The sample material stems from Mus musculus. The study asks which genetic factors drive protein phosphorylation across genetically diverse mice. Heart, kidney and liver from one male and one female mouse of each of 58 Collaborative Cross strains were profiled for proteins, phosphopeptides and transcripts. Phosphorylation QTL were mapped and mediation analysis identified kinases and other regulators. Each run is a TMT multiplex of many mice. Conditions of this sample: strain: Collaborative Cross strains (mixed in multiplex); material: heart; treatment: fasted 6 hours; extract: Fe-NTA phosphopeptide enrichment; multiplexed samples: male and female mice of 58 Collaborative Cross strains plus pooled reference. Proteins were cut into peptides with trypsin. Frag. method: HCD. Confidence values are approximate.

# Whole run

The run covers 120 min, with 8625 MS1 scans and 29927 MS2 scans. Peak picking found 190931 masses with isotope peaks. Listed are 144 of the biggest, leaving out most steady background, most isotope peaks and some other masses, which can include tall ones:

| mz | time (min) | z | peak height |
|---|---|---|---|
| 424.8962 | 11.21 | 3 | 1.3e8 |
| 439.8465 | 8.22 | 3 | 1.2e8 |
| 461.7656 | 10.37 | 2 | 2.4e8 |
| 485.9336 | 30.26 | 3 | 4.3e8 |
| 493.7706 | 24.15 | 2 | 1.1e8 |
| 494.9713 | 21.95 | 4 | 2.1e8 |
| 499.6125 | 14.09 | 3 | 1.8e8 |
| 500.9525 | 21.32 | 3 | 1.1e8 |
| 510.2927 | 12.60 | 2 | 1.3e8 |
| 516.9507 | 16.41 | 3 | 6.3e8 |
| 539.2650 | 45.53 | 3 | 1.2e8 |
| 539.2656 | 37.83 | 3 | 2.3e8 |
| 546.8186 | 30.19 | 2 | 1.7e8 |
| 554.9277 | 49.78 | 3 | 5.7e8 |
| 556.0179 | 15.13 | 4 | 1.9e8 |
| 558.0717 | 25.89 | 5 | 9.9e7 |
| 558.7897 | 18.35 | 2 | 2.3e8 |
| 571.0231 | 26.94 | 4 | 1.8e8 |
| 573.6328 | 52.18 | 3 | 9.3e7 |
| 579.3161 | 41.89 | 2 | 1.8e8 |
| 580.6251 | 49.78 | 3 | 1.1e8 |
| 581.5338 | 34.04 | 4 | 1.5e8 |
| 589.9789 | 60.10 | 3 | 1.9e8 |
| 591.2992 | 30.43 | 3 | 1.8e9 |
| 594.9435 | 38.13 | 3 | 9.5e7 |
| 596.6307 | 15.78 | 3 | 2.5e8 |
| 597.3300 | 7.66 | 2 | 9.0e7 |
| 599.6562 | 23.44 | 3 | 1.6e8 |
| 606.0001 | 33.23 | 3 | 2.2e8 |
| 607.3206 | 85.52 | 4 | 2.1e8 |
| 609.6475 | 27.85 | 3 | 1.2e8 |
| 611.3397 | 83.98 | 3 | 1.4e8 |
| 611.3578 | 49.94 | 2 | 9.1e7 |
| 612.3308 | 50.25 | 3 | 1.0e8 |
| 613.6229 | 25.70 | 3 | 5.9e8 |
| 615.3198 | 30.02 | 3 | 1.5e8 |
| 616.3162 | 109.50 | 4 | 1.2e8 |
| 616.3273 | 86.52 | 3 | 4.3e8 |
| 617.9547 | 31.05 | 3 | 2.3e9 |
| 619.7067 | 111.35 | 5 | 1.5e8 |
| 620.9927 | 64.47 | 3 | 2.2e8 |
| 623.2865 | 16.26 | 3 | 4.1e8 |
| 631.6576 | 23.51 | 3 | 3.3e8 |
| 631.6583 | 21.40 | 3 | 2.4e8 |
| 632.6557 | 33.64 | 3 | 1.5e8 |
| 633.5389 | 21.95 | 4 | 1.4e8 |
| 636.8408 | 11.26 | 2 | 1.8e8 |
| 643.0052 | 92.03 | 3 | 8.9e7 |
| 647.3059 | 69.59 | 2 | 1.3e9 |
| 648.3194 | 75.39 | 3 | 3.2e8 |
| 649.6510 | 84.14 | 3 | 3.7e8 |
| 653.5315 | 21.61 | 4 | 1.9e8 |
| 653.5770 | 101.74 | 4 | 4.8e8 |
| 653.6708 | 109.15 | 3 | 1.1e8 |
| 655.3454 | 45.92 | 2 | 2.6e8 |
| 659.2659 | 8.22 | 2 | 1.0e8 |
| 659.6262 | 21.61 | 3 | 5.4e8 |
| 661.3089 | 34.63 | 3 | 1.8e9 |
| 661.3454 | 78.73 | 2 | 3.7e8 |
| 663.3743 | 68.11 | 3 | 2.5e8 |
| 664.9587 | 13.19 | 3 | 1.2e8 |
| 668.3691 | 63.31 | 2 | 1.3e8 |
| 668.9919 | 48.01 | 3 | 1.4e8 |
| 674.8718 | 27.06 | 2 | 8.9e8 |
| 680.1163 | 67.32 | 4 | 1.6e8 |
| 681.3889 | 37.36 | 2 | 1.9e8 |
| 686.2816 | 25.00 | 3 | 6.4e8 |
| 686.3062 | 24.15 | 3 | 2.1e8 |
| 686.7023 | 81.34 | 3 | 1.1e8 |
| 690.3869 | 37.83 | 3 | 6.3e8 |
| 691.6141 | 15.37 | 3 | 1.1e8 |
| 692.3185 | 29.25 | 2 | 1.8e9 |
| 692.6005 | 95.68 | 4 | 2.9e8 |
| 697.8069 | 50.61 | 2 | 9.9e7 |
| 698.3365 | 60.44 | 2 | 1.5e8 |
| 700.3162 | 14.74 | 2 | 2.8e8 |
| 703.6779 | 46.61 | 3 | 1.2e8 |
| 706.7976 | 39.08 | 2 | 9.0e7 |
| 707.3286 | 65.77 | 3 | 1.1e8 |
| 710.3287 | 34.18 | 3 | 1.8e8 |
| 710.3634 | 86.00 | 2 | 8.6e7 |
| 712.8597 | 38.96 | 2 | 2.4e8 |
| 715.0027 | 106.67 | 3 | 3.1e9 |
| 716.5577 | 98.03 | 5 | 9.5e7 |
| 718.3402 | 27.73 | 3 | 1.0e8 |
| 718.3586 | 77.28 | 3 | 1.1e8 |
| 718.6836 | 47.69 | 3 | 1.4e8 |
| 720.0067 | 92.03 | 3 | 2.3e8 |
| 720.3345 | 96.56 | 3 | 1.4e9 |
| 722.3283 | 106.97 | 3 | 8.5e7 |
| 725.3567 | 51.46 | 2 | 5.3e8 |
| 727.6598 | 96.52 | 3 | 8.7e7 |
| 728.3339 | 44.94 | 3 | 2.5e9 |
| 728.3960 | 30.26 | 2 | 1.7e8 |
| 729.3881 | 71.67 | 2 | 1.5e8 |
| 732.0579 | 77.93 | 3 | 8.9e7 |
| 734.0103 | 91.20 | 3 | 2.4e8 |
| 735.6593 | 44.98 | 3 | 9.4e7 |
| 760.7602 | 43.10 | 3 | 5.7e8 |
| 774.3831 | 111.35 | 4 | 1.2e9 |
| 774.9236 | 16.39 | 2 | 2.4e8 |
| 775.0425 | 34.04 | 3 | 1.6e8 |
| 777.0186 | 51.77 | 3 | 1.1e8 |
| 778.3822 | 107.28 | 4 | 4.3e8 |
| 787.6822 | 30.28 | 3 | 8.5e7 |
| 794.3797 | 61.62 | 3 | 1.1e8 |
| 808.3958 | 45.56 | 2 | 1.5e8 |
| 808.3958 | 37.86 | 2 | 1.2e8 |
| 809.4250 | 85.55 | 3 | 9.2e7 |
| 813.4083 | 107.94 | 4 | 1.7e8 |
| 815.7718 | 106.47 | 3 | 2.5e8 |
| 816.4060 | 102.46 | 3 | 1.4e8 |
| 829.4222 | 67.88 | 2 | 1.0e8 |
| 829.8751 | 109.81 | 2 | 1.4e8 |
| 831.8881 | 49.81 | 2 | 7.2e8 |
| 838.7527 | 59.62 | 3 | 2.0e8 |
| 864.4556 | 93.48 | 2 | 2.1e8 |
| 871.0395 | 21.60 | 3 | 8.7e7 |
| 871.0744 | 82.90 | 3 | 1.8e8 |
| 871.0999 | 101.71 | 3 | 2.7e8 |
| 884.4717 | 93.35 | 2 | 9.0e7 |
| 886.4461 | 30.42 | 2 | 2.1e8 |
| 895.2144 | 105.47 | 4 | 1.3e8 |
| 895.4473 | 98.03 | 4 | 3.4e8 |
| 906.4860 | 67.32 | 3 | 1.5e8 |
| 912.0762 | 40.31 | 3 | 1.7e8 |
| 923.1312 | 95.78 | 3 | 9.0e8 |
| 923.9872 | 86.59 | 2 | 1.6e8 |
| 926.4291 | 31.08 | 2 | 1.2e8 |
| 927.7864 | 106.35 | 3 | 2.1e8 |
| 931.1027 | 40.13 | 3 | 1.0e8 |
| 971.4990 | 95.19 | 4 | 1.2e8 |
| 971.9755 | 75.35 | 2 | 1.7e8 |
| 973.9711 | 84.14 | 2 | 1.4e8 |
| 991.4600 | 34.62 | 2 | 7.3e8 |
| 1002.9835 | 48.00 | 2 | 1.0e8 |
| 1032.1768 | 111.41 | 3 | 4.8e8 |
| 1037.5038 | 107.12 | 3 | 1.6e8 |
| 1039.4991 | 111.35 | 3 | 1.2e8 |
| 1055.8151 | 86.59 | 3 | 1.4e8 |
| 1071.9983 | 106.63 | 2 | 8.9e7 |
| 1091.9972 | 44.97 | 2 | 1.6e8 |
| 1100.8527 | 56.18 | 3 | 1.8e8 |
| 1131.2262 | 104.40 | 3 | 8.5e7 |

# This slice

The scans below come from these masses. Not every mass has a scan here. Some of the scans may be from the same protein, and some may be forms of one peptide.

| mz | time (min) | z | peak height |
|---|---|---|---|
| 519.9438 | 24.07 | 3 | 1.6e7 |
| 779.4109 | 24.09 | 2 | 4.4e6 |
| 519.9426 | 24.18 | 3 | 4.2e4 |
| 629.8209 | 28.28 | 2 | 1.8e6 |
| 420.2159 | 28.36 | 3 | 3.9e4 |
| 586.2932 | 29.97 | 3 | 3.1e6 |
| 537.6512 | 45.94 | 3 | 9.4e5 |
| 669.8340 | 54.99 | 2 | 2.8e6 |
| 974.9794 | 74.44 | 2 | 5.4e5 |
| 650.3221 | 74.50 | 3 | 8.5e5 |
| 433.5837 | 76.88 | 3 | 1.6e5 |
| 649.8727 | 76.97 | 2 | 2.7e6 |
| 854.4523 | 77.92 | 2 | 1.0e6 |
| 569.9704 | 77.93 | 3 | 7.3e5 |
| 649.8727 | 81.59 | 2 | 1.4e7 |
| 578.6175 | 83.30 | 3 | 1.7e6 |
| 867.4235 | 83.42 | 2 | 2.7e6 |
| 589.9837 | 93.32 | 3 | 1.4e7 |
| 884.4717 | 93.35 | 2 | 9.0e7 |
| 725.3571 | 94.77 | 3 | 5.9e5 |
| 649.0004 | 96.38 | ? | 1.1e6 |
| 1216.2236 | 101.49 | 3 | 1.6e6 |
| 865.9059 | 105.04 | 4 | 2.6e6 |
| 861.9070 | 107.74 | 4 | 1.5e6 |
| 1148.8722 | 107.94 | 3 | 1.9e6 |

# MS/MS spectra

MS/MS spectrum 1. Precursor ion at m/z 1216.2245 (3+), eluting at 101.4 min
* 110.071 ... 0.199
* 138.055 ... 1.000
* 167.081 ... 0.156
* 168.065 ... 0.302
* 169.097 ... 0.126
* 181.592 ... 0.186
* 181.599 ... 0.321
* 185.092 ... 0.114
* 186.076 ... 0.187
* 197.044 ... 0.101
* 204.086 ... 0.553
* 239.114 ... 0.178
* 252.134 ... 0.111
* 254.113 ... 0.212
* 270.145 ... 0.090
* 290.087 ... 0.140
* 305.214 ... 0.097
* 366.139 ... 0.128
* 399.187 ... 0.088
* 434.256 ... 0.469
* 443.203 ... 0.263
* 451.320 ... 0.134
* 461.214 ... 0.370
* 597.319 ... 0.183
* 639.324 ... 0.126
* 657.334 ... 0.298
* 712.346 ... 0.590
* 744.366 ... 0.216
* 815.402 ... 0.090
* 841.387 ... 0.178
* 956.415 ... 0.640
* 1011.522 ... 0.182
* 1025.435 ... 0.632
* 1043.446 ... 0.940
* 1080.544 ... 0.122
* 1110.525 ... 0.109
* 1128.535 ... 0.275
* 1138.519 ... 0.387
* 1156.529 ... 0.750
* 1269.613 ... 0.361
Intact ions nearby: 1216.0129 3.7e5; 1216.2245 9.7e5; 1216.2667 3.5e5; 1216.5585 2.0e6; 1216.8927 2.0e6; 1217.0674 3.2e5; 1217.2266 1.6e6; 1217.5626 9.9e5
Peaks accounted for:
461.214: y4+
657.334: y6+
744.366: y7+
815.402: y8+
1011.522: y10+
434.256: b1+
597.319: b2+
712.346: b3+
841.387: b4+
956.415: b5+
1043.446: b6+
1156.529: b7+
1269.613: b8+
443.203: y4-H2O+
639.324: y6-H2O+
1080.544: y11-H3PO4+
1025.435: b6-H2O+
1138.519: b7-H2O+
1128.535: a7+
167.081: int PS-H2O
169.097: int PA
185.092: int PS
239.114: int HT
252.134: int PAT-H2O
270.145: int PAT
399.187: int PATE
110.071: Imm-H
305.214: whole tag
Ranked matches:
* (tmtpro)-EYDEDSLIPSSPATETSDNIS(ph)PVASPVHTGF 0.75
* (tmtpro)-EYDEDSLIPSS(ph)PATETSDNISPVASPVHTGF 0.10
The site of the modification is ambiguous.
Source protein: Ankyrin-1 (Ank1, Q02357)

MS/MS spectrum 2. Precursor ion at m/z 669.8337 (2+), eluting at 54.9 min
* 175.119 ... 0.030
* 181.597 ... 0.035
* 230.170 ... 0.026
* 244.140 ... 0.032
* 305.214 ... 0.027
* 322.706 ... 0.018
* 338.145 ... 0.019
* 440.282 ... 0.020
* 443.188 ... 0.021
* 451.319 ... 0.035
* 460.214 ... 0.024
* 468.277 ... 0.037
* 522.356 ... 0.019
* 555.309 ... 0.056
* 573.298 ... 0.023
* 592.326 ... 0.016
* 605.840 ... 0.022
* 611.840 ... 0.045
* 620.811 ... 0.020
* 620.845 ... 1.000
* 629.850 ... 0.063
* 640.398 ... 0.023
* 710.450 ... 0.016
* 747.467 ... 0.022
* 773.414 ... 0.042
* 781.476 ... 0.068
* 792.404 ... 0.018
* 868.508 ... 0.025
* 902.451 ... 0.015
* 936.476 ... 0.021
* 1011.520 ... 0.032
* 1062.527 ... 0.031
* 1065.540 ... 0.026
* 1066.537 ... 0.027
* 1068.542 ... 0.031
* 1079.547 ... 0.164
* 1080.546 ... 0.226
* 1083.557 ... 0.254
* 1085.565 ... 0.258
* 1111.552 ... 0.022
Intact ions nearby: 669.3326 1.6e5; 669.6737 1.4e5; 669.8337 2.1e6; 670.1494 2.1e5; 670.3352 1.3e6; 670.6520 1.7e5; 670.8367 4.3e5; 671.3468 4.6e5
Peaks accounted for:
175.119: y1+
468.277: b1+
555.309: b2+
781.476: b4+
868.508: b5+
244.140: y2-H3PO4+
460.214: y4-H3PO4+
573.298: y5-H3PO4+
773.414: y7-H3PO4+
440.282: a1+
640.398: a3+
620.845: precursor-H3PO4++
305.214: whole tag
Ranked matches:
* (tmtpro)-YSILSES(ph)R 0.98
Source protein: Ankyrin-1 (Ank1, Q02357)

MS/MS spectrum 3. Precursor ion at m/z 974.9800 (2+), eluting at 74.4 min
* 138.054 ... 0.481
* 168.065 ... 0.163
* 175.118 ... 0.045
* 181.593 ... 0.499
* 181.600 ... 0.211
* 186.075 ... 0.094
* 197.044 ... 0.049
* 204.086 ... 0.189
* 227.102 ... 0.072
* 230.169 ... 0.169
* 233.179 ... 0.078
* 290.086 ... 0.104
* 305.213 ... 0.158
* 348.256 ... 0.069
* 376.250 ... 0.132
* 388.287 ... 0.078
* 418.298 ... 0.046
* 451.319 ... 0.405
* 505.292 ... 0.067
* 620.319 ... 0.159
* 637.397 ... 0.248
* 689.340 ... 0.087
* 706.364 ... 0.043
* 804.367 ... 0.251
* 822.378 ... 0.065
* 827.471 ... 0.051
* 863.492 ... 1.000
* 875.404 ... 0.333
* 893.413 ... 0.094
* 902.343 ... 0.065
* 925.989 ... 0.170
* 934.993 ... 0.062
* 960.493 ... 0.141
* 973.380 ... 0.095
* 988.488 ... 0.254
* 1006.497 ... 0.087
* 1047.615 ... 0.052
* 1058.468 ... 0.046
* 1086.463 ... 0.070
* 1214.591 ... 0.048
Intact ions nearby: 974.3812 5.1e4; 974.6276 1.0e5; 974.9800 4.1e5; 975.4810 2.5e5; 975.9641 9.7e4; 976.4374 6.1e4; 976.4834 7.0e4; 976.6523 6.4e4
Peaks accounted for:
451.319: y1+
637.397: y2+
863.492: y4+
1047.615: y6+
376.250: b1+
505.292: b2+
620.319: b3+
902.343: b5+
973.380: b6+
1086.463: b7+
689.340: b4-H3PO4+
804.367: b5-H3PO4+
875.404: b6-H3PO4+
988.488: b7-H3PO4+
1214.591: b9-H3PO4+
348.256: a1+
1058.468: a7+
925.989: precursor-H3PO4++
227.102: int PE
305.213: whole tag
Ranked matches:
* (tmtpro)-AEDS(ph)DAIPEWK(tmtpro) 0.99
Source protein: Ankyrin-1 (Ank1, Q02357)

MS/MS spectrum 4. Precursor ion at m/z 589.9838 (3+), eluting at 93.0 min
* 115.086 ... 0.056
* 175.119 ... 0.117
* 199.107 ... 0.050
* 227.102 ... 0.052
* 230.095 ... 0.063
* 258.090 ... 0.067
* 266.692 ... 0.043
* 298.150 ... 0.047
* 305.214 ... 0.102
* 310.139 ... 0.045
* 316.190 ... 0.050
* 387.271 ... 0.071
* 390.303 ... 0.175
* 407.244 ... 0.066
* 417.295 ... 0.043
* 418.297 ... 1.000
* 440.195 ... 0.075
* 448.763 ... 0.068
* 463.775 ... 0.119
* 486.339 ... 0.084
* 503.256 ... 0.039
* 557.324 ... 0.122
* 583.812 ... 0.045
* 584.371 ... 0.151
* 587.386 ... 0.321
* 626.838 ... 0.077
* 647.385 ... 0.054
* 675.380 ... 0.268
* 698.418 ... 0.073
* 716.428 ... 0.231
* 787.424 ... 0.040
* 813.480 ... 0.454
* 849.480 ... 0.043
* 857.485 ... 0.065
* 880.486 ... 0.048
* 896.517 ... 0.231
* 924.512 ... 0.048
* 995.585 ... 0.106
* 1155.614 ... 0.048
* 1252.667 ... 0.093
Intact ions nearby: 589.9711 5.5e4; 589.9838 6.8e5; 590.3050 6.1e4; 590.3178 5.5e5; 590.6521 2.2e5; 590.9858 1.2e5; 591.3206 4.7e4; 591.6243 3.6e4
Peaks accounted for:
175.119: y1+
387.271: y3+
486.339: y4+
587.386: y5+
716.428: y6+
813.480: y7+
407.244: y7++
418.297: b1+
675.380: b3+
698.418: y6-H2O+
896.517: y8-H3PO4+
448.763: y8-H3PO4++
995.585: y9-H3PO4+
1155.614: y10-H3PO4+
1252.667: y11-H3PO4+
626.838: y11-H3PO4++
857.485: b5-H3PO4+
390.303: a1+
647.385: a3+
557.324: precursor-H3PO4+++
199.107: int PE-CO
227.102: int PE
230.095: int PC(cam)-CO
258.090: int PC(cam)
305.214: whole tag
Ranked matches:
* (tmtpro)-IPC(cam)VT(ph)PETVVIR 0.99
Source protein: Ankyrin-1 (Ank1, Q02357)

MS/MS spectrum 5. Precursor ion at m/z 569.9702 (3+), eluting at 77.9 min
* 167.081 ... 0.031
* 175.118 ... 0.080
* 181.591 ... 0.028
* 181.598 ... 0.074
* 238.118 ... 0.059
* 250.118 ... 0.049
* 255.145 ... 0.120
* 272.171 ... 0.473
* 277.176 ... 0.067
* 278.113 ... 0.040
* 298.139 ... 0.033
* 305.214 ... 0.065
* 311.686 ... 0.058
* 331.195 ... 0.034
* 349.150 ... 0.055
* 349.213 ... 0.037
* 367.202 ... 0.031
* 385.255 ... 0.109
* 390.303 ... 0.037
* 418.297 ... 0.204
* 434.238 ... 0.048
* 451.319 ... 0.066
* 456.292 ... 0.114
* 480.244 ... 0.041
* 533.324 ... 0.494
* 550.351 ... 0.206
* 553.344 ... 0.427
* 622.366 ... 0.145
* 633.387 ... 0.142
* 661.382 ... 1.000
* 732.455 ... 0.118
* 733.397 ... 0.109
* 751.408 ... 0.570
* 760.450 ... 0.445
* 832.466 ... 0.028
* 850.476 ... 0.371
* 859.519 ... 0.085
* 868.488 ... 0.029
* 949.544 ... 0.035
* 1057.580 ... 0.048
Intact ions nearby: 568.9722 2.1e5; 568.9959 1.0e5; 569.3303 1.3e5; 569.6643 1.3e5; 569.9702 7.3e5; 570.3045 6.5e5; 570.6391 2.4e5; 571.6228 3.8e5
Peaks accounted for:
175.118: y1+
272.171: y2+
385.255: y3+
456.292: y4+
553.344: y5+
277.176: y5++
418.297: b1+
533.324: b2+
661.382: b3+
760.450: b4+
859.519: b5+
255.145: y2-NH3+
622.366: y6-H3PO4+
311.686: y6-H3PO4++
751.408: y7-H3PO4+
850.476: y8-H3PO4+
949.544: y9-H3PO4+
1057.580: b7-H3PO4+
390.303: a1+
633.387: a3+
732.455: a4+
305.214: whole tag
Ranked matches:
* (tmtpro)-LDQVVES(ph)PAIPR 0.99
Source protein: Ankyrin-1 (Ank1, Q02357)

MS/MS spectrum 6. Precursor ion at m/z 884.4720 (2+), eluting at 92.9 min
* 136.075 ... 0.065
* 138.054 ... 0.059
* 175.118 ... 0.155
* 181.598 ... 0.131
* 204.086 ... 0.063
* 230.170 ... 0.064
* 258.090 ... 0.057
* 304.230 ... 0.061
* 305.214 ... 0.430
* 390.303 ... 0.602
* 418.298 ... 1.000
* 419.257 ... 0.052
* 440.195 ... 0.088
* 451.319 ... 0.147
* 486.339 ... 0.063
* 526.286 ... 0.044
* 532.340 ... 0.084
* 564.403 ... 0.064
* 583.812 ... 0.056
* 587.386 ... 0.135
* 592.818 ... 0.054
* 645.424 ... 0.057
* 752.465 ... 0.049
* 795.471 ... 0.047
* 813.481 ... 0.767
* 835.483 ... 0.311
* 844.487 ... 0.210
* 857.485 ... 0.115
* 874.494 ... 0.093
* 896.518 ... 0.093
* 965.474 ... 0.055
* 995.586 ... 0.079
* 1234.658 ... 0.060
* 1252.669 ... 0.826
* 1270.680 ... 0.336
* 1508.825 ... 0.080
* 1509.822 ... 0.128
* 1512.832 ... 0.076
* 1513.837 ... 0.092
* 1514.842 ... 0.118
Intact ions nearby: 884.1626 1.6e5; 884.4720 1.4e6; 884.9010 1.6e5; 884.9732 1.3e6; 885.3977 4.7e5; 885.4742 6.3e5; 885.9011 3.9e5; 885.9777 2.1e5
Same neutral mass as scan 4, at another charge and at about the same time. The peaks in common include scan 4's b1+, y1+, y4+, y5+ and y7+.
Peaks accounted for:
175.118: y1+
486.339: y4+
587.386: y5+
813.481: y7+
418.298: b1+
795.471: y7-H2O+
896.518: y8-H3PO4+
995.586: y9-H3PO4+
1252.669: y11-H3PO4+
857.485: b5-H3PO4+
390.303: a1+
835.483: precursor-H3PO4++
258.090: int PC(cam)
526.286: int PETVV
305.214: whole tag
Ranked matches:
* (tmtpro)-IPC(cam)VT(ph)PETVVIR 0.99
Source protein: Ankyrin-1 (Ank1, Q02357)

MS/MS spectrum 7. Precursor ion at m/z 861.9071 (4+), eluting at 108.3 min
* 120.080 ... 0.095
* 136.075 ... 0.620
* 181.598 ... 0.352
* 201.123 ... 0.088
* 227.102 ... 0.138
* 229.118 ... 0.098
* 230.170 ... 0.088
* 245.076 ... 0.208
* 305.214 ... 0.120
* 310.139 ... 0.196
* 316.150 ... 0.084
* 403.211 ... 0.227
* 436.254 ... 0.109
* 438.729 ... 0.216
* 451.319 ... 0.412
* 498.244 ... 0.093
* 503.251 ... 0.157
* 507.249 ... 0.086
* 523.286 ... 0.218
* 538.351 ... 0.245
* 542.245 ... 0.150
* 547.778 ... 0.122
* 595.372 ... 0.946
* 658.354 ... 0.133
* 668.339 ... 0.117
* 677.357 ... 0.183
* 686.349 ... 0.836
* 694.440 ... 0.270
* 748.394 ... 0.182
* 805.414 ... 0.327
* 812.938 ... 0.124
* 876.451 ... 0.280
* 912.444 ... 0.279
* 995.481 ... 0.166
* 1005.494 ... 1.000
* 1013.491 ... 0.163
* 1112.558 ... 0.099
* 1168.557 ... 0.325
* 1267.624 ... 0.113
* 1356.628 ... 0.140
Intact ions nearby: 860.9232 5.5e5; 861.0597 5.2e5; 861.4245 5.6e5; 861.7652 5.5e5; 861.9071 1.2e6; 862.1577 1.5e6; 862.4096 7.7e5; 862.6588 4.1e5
Peaks accounted for:
451.319: y1+
538.351: y2+
595.372: y3+
694.440: y4+
436.254: b1+
523.286: b2+
686.349: b3+
912.444: b5+
1013.491: b6+
1112.558: b7+
1356.628: b9+
668.339: b3-H2O+
995.481: b6-H2O+
658.354: a3+
201.123: int TV
227.102: int PE
229.118: int LD
245.076: int DE
316.150: int TVD
542.245: int PETVD
136.075: Imm-Y
305.214: whole tag
Ranked matches:
* (tmtpro)-MSYPETVDEILDVS(ph)EDEGDELVGSK(tmtpro) 0.90
Source protein: Ankyrin-1 (Ank1, Q02357)

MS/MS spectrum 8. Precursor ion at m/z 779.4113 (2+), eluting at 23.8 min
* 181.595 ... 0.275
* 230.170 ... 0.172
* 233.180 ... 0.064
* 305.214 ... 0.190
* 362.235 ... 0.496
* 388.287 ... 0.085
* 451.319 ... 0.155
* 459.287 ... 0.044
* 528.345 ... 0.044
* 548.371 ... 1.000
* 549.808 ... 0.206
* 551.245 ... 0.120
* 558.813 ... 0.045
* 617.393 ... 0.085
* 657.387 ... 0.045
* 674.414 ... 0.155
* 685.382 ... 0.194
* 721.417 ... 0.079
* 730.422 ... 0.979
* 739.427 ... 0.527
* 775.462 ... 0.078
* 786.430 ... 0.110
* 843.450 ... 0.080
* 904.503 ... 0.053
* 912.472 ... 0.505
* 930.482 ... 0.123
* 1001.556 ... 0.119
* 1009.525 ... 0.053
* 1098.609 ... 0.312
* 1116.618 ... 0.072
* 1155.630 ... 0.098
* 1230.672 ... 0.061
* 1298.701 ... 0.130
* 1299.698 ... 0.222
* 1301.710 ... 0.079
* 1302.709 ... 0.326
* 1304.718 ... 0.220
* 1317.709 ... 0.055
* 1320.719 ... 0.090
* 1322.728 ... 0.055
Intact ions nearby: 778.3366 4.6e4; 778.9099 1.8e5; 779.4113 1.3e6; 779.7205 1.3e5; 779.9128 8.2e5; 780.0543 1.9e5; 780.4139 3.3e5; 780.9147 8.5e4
Peaks accounted for:
451.319: y1+
548.371: y2+
362.235: b1+
459.287: b2+
685.382: b4+
786.430: b5+
843.450: b6+
617.393: y3-H3PO4+
674.414: y4-H3PO4+
775.462: y5-H3PO4+
904.503: y6-H3PO4+
1001.556: y7-H3PO4+
1098.609: y8-H3PO4+
549.808: y8-H3PO4++
912.472: b7-H3PO4+
1009.525: b8-H3PO4+
528.345: a3+
657.387: a4+
730.422: precursor-H3PO4++
305.214: whole tag
Ranked matches:
* (tmtpro)-GPPETGS(ph)PK(tmtpro) 0.99
Source protein: Ankyrin-1 (Ank1, Q02357)

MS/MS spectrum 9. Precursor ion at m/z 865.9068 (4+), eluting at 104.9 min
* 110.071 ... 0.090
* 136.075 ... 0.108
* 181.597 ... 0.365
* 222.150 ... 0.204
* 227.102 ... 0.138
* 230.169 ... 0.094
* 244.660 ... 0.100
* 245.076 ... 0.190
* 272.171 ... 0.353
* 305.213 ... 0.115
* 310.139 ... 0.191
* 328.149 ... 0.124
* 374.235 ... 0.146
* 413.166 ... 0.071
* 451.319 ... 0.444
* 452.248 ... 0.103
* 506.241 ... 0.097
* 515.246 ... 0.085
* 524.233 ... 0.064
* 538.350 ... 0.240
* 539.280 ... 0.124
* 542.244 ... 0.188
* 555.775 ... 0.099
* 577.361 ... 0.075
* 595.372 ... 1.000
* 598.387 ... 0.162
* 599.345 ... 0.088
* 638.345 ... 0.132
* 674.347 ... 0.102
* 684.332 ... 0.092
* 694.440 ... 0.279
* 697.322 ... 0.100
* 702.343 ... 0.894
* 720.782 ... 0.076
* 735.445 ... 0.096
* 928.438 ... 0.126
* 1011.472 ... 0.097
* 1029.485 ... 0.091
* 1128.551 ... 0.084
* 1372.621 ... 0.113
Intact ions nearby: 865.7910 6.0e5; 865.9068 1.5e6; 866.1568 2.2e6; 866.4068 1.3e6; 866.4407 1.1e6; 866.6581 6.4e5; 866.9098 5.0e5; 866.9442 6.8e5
Compared with scan 7, the neutral mass is about 16.00 Da heavier. Recurring here: scan 7's y1+, y2+, y3+ and y4+. Moved by the same mass: that scan's b1+ to 452.248, b2+ to 539.280, b3+ to 702.343, b5+ to 928.438, b6+ to 1029.485.
Peaks accounted for:
451.319: y1+
538.350: y2+
595.372: y3+
694.440: y4+
452.248: b1+
539.280: b2+
702.343: b3+
928.438: b5+
1029.485: b6+
1128.551: b7+
1372.621: b9+
577.361: y3-H2O+
638.345: b3-CH4SO+
684.332: b3-H2O+
1011.472: b6-H2O+
674.347: a3+
227.102: int PE
245.076: int DE
310.139: int PET-H2O
328.149: int PET
542.244: int PETVD
136.075: Imm-Y
305.213: whole tag
Ranked matches:
* (tmtpro)-M(ox)SYPETVDEILDVS(ph)EDEGDELVGSK(tmtpro) 0.90
Source protein: Ankyrin-1 (Ank1, Q02357)

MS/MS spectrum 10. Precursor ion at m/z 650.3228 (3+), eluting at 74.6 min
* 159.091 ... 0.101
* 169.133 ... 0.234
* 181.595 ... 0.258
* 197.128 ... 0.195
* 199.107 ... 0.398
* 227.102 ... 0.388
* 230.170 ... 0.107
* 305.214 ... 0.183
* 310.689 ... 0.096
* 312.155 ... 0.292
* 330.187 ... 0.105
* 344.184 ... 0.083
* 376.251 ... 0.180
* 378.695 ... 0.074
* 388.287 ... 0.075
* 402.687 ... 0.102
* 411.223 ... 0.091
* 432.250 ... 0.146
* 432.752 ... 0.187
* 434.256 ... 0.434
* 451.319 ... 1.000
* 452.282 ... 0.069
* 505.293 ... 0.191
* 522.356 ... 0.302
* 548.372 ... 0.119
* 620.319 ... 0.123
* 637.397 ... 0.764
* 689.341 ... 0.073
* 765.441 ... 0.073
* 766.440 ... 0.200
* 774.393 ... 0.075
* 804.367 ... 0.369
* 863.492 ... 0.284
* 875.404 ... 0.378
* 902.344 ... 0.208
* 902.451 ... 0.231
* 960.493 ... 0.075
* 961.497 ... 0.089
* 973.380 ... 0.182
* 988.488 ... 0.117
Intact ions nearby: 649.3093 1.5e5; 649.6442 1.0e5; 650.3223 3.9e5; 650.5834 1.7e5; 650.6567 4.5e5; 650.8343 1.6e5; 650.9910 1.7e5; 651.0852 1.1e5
Same neutral mass as scan 3, in a different charge state and at about the same time. Shared peaks include scan 3's b1+, b2+, b3+, b5+, b6+, y1+, y2+ and y4+.
Peaks accounted for:
451.319: y1+
637.397: y2+
766.440: y3+
863.492: y4+
432.250: y4++
376.251: b1+
505.293: b2+
620.319: b3+
902.344: b5+
973.380: b6+
310.689: y2-NH3++
689.341: b4-H3PO4+
804.367: b5-H3PO4+
875.404: b6-H3PO4+
988.488: b7-H3PO4+
199.107: int PE-CO
227.102: int PE
411.223: int AIPE
159.091: Imm-W
305.214: whole tag
Ranked matches:
* (tmtpro)-AEDS(ph)DAIPEWK(tmtpro) 0.99
Source protein: Ankyrin-1 (Ank1, Q02357)

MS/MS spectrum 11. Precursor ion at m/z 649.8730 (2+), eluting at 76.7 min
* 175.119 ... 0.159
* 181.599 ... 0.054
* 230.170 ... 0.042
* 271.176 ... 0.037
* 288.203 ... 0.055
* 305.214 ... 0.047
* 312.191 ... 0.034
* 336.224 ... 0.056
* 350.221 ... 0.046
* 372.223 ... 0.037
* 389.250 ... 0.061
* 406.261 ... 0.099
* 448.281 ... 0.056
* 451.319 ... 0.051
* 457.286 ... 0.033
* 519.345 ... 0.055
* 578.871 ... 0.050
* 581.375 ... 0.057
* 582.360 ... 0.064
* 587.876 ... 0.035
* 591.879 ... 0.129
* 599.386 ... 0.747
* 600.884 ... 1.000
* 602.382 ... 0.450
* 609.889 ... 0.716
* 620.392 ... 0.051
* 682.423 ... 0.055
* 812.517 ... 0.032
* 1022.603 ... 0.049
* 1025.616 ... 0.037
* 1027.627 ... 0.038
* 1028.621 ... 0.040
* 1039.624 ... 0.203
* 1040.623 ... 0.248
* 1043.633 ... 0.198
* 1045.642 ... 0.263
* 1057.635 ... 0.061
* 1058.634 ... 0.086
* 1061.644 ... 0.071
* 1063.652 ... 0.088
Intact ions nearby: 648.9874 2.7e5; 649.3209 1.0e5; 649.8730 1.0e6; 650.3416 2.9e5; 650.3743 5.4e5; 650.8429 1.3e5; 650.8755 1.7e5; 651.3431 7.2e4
Peaks accounted for:
175.119: y1+
288.203: y2+
389.250: y3+
599.386: y5+
406.261: b1+
519.345: b2+
271.176: y2-NH3+
372.223: y3-NH3+
581.375: y5-H2O+
582.360: y5-NH3+
682.423: y6-H3PO4+
602.382: b3-H3PO4+
812.517: b5-H3PO4+
600.884: precursor-H3PO4++
312.191: int PLT
305.214: whole tag
Ranked matches:
* (tmtpro)-TLT(ph)PLTLR 0.99
Source protein: Ankyrin-1 (Ank1, Q02357)

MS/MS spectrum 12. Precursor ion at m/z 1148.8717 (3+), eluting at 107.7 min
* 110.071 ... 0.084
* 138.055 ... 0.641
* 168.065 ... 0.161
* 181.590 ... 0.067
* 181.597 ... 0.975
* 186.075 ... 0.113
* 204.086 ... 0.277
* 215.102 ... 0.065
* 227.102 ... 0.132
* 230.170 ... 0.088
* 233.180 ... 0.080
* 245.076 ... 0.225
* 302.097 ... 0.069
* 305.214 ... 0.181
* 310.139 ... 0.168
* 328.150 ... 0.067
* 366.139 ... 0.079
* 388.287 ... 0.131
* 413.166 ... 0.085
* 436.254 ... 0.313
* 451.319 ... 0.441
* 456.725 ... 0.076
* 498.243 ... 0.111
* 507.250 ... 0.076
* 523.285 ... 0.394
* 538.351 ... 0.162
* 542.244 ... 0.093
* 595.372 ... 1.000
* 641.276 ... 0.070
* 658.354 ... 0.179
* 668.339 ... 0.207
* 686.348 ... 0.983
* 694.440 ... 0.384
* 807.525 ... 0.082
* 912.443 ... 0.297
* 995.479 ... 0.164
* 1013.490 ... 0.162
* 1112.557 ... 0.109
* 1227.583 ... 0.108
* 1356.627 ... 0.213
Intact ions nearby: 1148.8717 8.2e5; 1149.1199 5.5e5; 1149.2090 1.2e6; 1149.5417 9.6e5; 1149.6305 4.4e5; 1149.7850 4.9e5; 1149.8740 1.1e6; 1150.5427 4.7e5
Same neutral mass as scan 7, at another charge. The peaks in common include that scan's b5+, b6+, b7+, b9+, y1+, y2+, y3+ and y4+.
Peaks accounted for:
451.319: y1+
538.351: y2+
595.372: y3+
694.440: y4+
807.525: y5+
436.254: b1+
523.285: b2+
686.348: b3+
912.443: b5+
1013.490: b6+
1112.557: b7+
1227.583: b8+
1356.627: b9+
668.339: b3-H2O+
995.479: b6-H2O+
658.354: a3+
215.102: int VD
227.102: int PE
245.076: int DE
302.097: int DEG
310.139: int PET-H2O
328.150: int PET
542.244: int PETVD
305.214: whole tag
Ranked matches:
* (tmtpro)-MSYPETVDEILDVS(ph)EDEGDELVGSK(tmtpro) 0.99
Source protein: Ankyrin-1 (Ank1, Q02357)

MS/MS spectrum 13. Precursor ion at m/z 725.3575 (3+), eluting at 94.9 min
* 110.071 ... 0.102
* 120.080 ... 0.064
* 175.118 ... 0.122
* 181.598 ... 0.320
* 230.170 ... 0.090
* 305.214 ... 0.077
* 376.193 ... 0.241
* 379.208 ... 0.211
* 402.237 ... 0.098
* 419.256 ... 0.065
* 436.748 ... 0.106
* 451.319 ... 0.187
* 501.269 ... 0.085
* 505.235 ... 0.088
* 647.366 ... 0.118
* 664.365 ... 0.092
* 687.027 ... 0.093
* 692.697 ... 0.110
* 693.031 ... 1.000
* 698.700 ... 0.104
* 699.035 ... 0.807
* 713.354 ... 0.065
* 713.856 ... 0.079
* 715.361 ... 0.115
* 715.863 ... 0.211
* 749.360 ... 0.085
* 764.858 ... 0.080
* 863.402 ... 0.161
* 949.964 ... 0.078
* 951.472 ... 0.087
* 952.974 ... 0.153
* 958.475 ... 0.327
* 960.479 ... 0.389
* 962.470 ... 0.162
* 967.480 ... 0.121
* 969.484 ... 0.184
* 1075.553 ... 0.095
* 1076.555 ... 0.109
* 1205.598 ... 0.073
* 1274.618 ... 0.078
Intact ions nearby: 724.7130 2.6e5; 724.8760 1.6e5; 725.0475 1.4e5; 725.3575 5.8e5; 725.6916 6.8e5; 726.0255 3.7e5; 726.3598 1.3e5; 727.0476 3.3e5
Peaks accounted for:
175.118: y1+
376.193: y4+
505.235: y5+
749.360: y7+
863.402: y8+
962.470: y9+
1075.553: y10+
419.256: b1+
647.366: b3+
402.237: b4++
713.354: b9++
715.361: y13-H3PO4++
436.748: b5-H3PO4++
501.269: b6-H3PO4++
664.365: b9-H3PO4++
692.697: precursor-H3PO4+++
305.214: whole tag
713.856: b9++ M+1
1076.555: y10+ M+1
Ranked matches:
* (tmtpro)-NIDRS(ph)EIVNMLEGSGR 0.99
Source protein: Ankyrin-1 (Ank1, Q02357)

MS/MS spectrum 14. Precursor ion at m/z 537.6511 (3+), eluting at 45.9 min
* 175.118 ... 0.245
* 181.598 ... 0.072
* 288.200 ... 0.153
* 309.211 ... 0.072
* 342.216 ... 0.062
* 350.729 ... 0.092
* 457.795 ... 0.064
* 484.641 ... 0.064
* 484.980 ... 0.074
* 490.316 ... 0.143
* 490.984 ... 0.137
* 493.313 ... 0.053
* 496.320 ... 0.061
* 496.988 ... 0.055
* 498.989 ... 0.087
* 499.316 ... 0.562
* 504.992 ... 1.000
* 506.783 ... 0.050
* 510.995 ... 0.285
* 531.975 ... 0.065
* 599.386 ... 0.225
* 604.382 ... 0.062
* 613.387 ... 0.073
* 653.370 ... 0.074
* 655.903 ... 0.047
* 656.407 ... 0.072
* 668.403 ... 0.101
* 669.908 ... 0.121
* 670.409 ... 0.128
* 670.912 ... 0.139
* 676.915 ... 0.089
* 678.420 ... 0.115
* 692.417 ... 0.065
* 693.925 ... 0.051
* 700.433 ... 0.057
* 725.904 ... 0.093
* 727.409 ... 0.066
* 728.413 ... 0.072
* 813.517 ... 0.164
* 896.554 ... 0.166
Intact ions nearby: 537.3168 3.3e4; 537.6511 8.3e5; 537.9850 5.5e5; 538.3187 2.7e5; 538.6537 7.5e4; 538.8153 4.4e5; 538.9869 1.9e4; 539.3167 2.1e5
Relative to scan 11, this peptide measures about 312.20 Da heavier. Shared peaks include scan 11's y1+, y2+ and y5+.
Peaks accounted for:
175.118: y1+
288.200: y2+
599.386: y5+
700.433: y6+
813.517: y7+
309.211: b2++
506.783: b5++
896.554: y8-H3PO4+
350.729: b3-H3PO4++
457.795: b5-H3PO4++
613.387: b8-H3PO4++
653.370: b8-H2O++
504.992: precursor-H3PO4+++
531.975: precursor-NH3+++
Ranked matches:
* (tmtpro)-RRT(ph)LTPLTLR 0.99
Source protein: Ankyrin-1 (Ank1, Q02357)

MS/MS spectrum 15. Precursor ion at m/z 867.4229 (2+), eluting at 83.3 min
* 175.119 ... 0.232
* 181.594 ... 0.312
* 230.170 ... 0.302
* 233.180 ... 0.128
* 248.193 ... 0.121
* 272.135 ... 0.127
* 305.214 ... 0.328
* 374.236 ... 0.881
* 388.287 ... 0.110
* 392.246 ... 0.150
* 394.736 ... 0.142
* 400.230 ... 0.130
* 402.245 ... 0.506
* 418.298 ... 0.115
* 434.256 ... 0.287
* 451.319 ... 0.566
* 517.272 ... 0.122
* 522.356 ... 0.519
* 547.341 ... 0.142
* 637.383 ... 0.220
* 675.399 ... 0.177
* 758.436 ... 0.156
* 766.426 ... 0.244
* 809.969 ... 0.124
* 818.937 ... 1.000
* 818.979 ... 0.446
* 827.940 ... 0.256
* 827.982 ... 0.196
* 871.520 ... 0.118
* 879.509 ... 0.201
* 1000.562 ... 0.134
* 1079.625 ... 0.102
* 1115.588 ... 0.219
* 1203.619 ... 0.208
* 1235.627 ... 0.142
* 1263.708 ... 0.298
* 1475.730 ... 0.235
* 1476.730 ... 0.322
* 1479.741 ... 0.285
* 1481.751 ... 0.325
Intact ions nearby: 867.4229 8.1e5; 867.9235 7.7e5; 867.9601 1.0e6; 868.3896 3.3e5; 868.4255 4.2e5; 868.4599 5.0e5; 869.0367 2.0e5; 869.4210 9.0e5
Peaks accounted for:
175.119: y1+
402.245: y3+
517.272: y4+
434.256: b1+
547.341: b2+
675.399: b3+
272.135: y2-NH3+
305.214: whole tag
Ranked matches:
* (tmtpro)-ELQFS(ph)VEDINR 0.90
Source protein: Ankyrin-1 (Ank1, Q02357)

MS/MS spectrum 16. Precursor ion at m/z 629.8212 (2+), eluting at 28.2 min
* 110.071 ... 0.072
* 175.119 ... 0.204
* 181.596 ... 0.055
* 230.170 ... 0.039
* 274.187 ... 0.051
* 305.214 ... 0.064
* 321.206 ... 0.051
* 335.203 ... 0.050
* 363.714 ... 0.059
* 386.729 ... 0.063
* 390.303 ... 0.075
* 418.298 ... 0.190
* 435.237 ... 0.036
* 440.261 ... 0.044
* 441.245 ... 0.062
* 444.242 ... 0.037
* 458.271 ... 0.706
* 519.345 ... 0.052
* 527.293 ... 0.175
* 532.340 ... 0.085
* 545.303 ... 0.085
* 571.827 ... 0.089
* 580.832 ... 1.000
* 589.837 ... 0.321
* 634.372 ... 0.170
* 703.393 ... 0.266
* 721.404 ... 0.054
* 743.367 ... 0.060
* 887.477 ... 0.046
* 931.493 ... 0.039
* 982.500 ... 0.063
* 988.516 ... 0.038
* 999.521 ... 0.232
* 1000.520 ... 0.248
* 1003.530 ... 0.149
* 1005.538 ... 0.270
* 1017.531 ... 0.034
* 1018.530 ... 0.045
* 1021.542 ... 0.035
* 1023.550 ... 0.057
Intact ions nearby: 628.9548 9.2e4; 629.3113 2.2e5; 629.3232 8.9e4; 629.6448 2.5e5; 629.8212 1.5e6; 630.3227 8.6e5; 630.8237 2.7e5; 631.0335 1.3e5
Peaks accounted for:
175.119: y1+
274.187: y2+
458.271: y4+
418.298: b1+
519.345: b2+
634.372: b3+
440.261: y4-H2O+
441.245: y4-NH3+
527.293: y5-H3PO4+
743.367: y7-H3PO4+
703.393: b4-H3PO4+
887.477: b6-H3PO4+
390.303: a1+
580.832: precursor-H3PO4++
305.214: whole tag
Ranked matches:
* (tmtpro)-ITDS(ph)PSVR 0.95
Source protein: Ankyrin-1 (Ank1, Q02357)

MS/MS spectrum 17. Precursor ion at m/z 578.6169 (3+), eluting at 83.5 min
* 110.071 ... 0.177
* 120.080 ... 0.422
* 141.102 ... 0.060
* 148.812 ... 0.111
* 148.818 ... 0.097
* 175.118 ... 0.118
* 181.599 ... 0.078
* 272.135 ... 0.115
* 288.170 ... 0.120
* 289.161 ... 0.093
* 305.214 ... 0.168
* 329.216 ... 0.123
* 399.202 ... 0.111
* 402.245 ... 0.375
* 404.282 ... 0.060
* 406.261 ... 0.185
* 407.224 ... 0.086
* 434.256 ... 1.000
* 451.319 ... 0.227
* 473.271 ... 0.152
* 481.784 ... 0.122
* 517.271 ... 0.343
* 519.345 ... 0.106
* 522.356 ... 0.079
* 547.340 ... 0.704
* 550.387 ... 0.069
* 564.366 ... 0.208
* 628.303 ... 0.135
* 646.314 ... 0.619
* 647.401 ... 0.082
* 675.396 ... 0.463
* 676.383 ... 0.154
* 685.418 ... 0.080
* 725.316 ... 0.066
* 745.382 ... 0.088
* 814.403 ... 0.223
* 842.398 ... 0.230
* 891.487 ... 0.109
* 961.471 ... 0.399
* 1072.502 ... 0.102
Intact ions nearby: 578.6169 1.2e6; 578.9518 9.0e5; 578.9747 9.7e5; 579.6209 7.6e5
Same neutral mass as scan 15, at another charge and at about the same time. Recurring here: that scan's b1+, b2+, b3+, y1+, y3+ and y4+.
Peaks accounted for:
175.118: y1+
289.161: y2+
402.245: y3+
517.271: y4+
646.314: y5+
745.382: y6+
434.256: b1+
547.340: b2+
675.396: b3+
272.135: y2-NH3+
628.303: y5-H2O+
814.403: y7-H3PO4+
961.471: y8-H3PO4+
891.487: b5-H3PO4+
406.261: a1+
519.345: a2+
647.401: a3+
120.080: Imm-F
305.214: whole tag
Ranked matches:
* (tmtpro)-ELQFS(ph)VEDINR 0.99
Source protein: Ankyrin-1 (Ank1, Q02357)

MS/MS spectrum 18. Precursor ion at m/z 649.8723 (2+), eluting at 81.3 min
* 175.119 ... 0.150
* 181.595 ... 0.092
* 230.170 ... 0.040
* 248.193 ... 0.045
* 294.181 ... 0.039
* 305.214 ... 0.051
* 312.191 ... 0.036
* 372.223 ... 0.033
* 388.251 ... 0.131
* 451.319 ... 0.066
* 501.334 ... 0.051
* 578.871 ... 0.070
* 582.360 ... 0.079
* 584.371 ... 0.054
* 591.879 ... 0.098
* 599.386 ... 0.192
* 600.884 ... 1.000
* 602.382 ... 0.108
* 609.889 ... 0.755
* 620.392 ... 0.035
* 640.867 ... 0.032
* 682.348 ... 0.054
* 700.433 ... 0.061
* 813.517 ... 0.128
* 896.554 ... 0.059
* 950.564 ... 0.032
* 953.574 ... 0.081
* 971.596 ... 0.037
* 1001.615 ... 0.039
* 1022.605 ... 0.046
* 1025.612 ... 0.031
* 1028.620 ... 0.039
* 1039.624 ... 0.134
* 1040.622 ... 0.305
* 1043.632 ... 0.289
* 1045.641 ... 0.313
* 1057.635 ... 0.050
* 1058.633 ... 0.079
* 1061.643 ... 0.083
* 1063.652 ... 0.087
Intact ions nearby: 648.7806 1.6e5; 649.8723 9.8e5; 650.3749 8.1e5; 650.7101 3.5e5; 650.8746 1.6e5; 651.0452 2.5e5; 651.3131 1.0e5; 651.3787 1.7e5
Relative to scan 14, this peptide measures about 312.20 Da lighter. The peaks in common include scan 14's y1+, y5+, y6+ and y7+.
Peaks accounted for:
175.119: y1+
599.386: y5+
700.433: y6+
813.517: y7+
372.223: y3-NH3+
582.360: y5-NH3+
501.334: b2-H3PO4+
602.382: b3-H3PO4+
682.348: b3-H2O+
600.884: precursor-H3PO4++
640.867: precursor-H2O++
294.181: int LTP-H2O
312.191: int LTP
305.214: whole tag
Ranked matches:
* (tmtpro)-T(ph)LTPLTLR 0.99
Source protein: Ankyrin-1 (Ank1, Q02357)

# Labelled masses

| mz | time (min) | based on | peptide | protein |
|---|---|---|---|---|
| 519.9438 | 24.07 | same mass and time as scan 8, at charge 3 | (tmtpro)-GPPETGS(ph)PK(tmtpro) | Ank1 |
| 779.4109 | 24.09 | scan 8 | (tmtpro)-GPPETGS(ph)PK(tmtpro) | Ank1 |
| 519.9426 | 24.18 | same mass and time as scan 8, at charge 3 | (tmtpro)-GPPETGS(ph)PK(tmtpro) | Ank1 |
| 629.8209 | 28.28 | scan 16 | (tmtpro)-ITDS(ph)PSVR | Ank1 |
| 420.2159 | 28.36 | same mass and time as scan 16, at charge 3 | (tmtpro)-ITDS(ph)PSVR | Ank1 |
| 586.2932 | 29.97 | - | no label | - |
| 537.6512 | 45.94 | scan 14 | (tmtpro)-RRT(ph)LTPLTLR | Ank1 |
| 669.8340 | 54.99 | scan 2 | (tmtpro)-YSILSES(ph)R | Ank1 |
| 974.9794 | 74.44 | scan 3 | (tmtpro)-AEDS(ph)DAIPEWK(tmtpro) | Ank1 |
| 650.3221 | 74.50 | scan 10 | (tmtpro)-AEDS(ph)DAIPEWK(tmtpro) | Ank1 |
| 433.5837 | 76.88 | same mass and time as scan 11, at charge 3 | (tmtpro)-TLT(ph)PLTLR | Ank1 |
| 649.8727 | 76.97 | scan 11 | (tmtpro)-TLT(ph)PLTLR | Ank1 |
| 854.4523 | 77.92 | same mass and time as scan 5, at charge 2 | (tmtpro)-LDQVVES(ph)PAIPR | Ank1 |
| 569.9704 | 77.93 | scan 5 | (tmtpro)-LDQVVES(ph)PAIPR | Ank1 |
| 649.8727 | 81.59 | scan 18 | (tmtpro)-T(ph)LTPLTLR | Ank1 |
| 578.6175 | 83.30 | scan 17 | (tmtpro)-ELQFS(ph)VEDINR | Ank1 |
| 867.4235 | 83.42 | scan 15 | (tmtpro)-ELQFS(ph)VEDINR | Ank1 |
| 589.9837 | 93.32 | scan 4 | (tmtpro)-IPC(cam)VT(ph)PETVVIR | Ank1 |
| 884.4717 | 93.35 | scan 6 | (tmtpro)-IPC(cam)VT(ph)PETVVIR | Ank1 |
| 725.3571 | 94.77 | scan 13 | (tmtpro)-NIDRS(ph)EIVNMLEGSGR | Ank1 |
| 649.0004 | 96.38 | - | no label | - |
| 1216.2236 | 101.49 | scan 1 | (tmtpro)-EYDEDSLIPSSPATETSDNIS(ph)PVASPVHTGF (site uncertain) | Ank1 |
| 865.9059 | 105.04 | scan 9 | (tmtpro)-M(ox)SYPETVDEILDVS(ph)EDEGDELVGSK(tmtpro) | Ank1 |
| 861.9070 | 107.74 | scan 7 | (tmtpro)-MSYPETVDEILDVS(ph)EDEGDELVGSK(tmtpro) | Ank1 |
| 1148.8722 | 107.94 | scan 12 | (tmtpro)-MSYPETVDEILDVS(ph)EDEGDELVGSK(tmtpro) | Ank1 |

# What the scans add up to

- Scans 1, 2, 3, 4, 5, 6, 7, 8, 9, 10, 11, 12, 13, 14, 15, 16, 17 and 18: 12 peptides of Ankyrin-1 (Ank1, Q02357). These scans cover residues 800-824, 846-869, 879-909, 1372-1389, 1420-1430, 1469-1484, 1586-1596, 1672-1679 and 1753-1761 of its 1862 residues.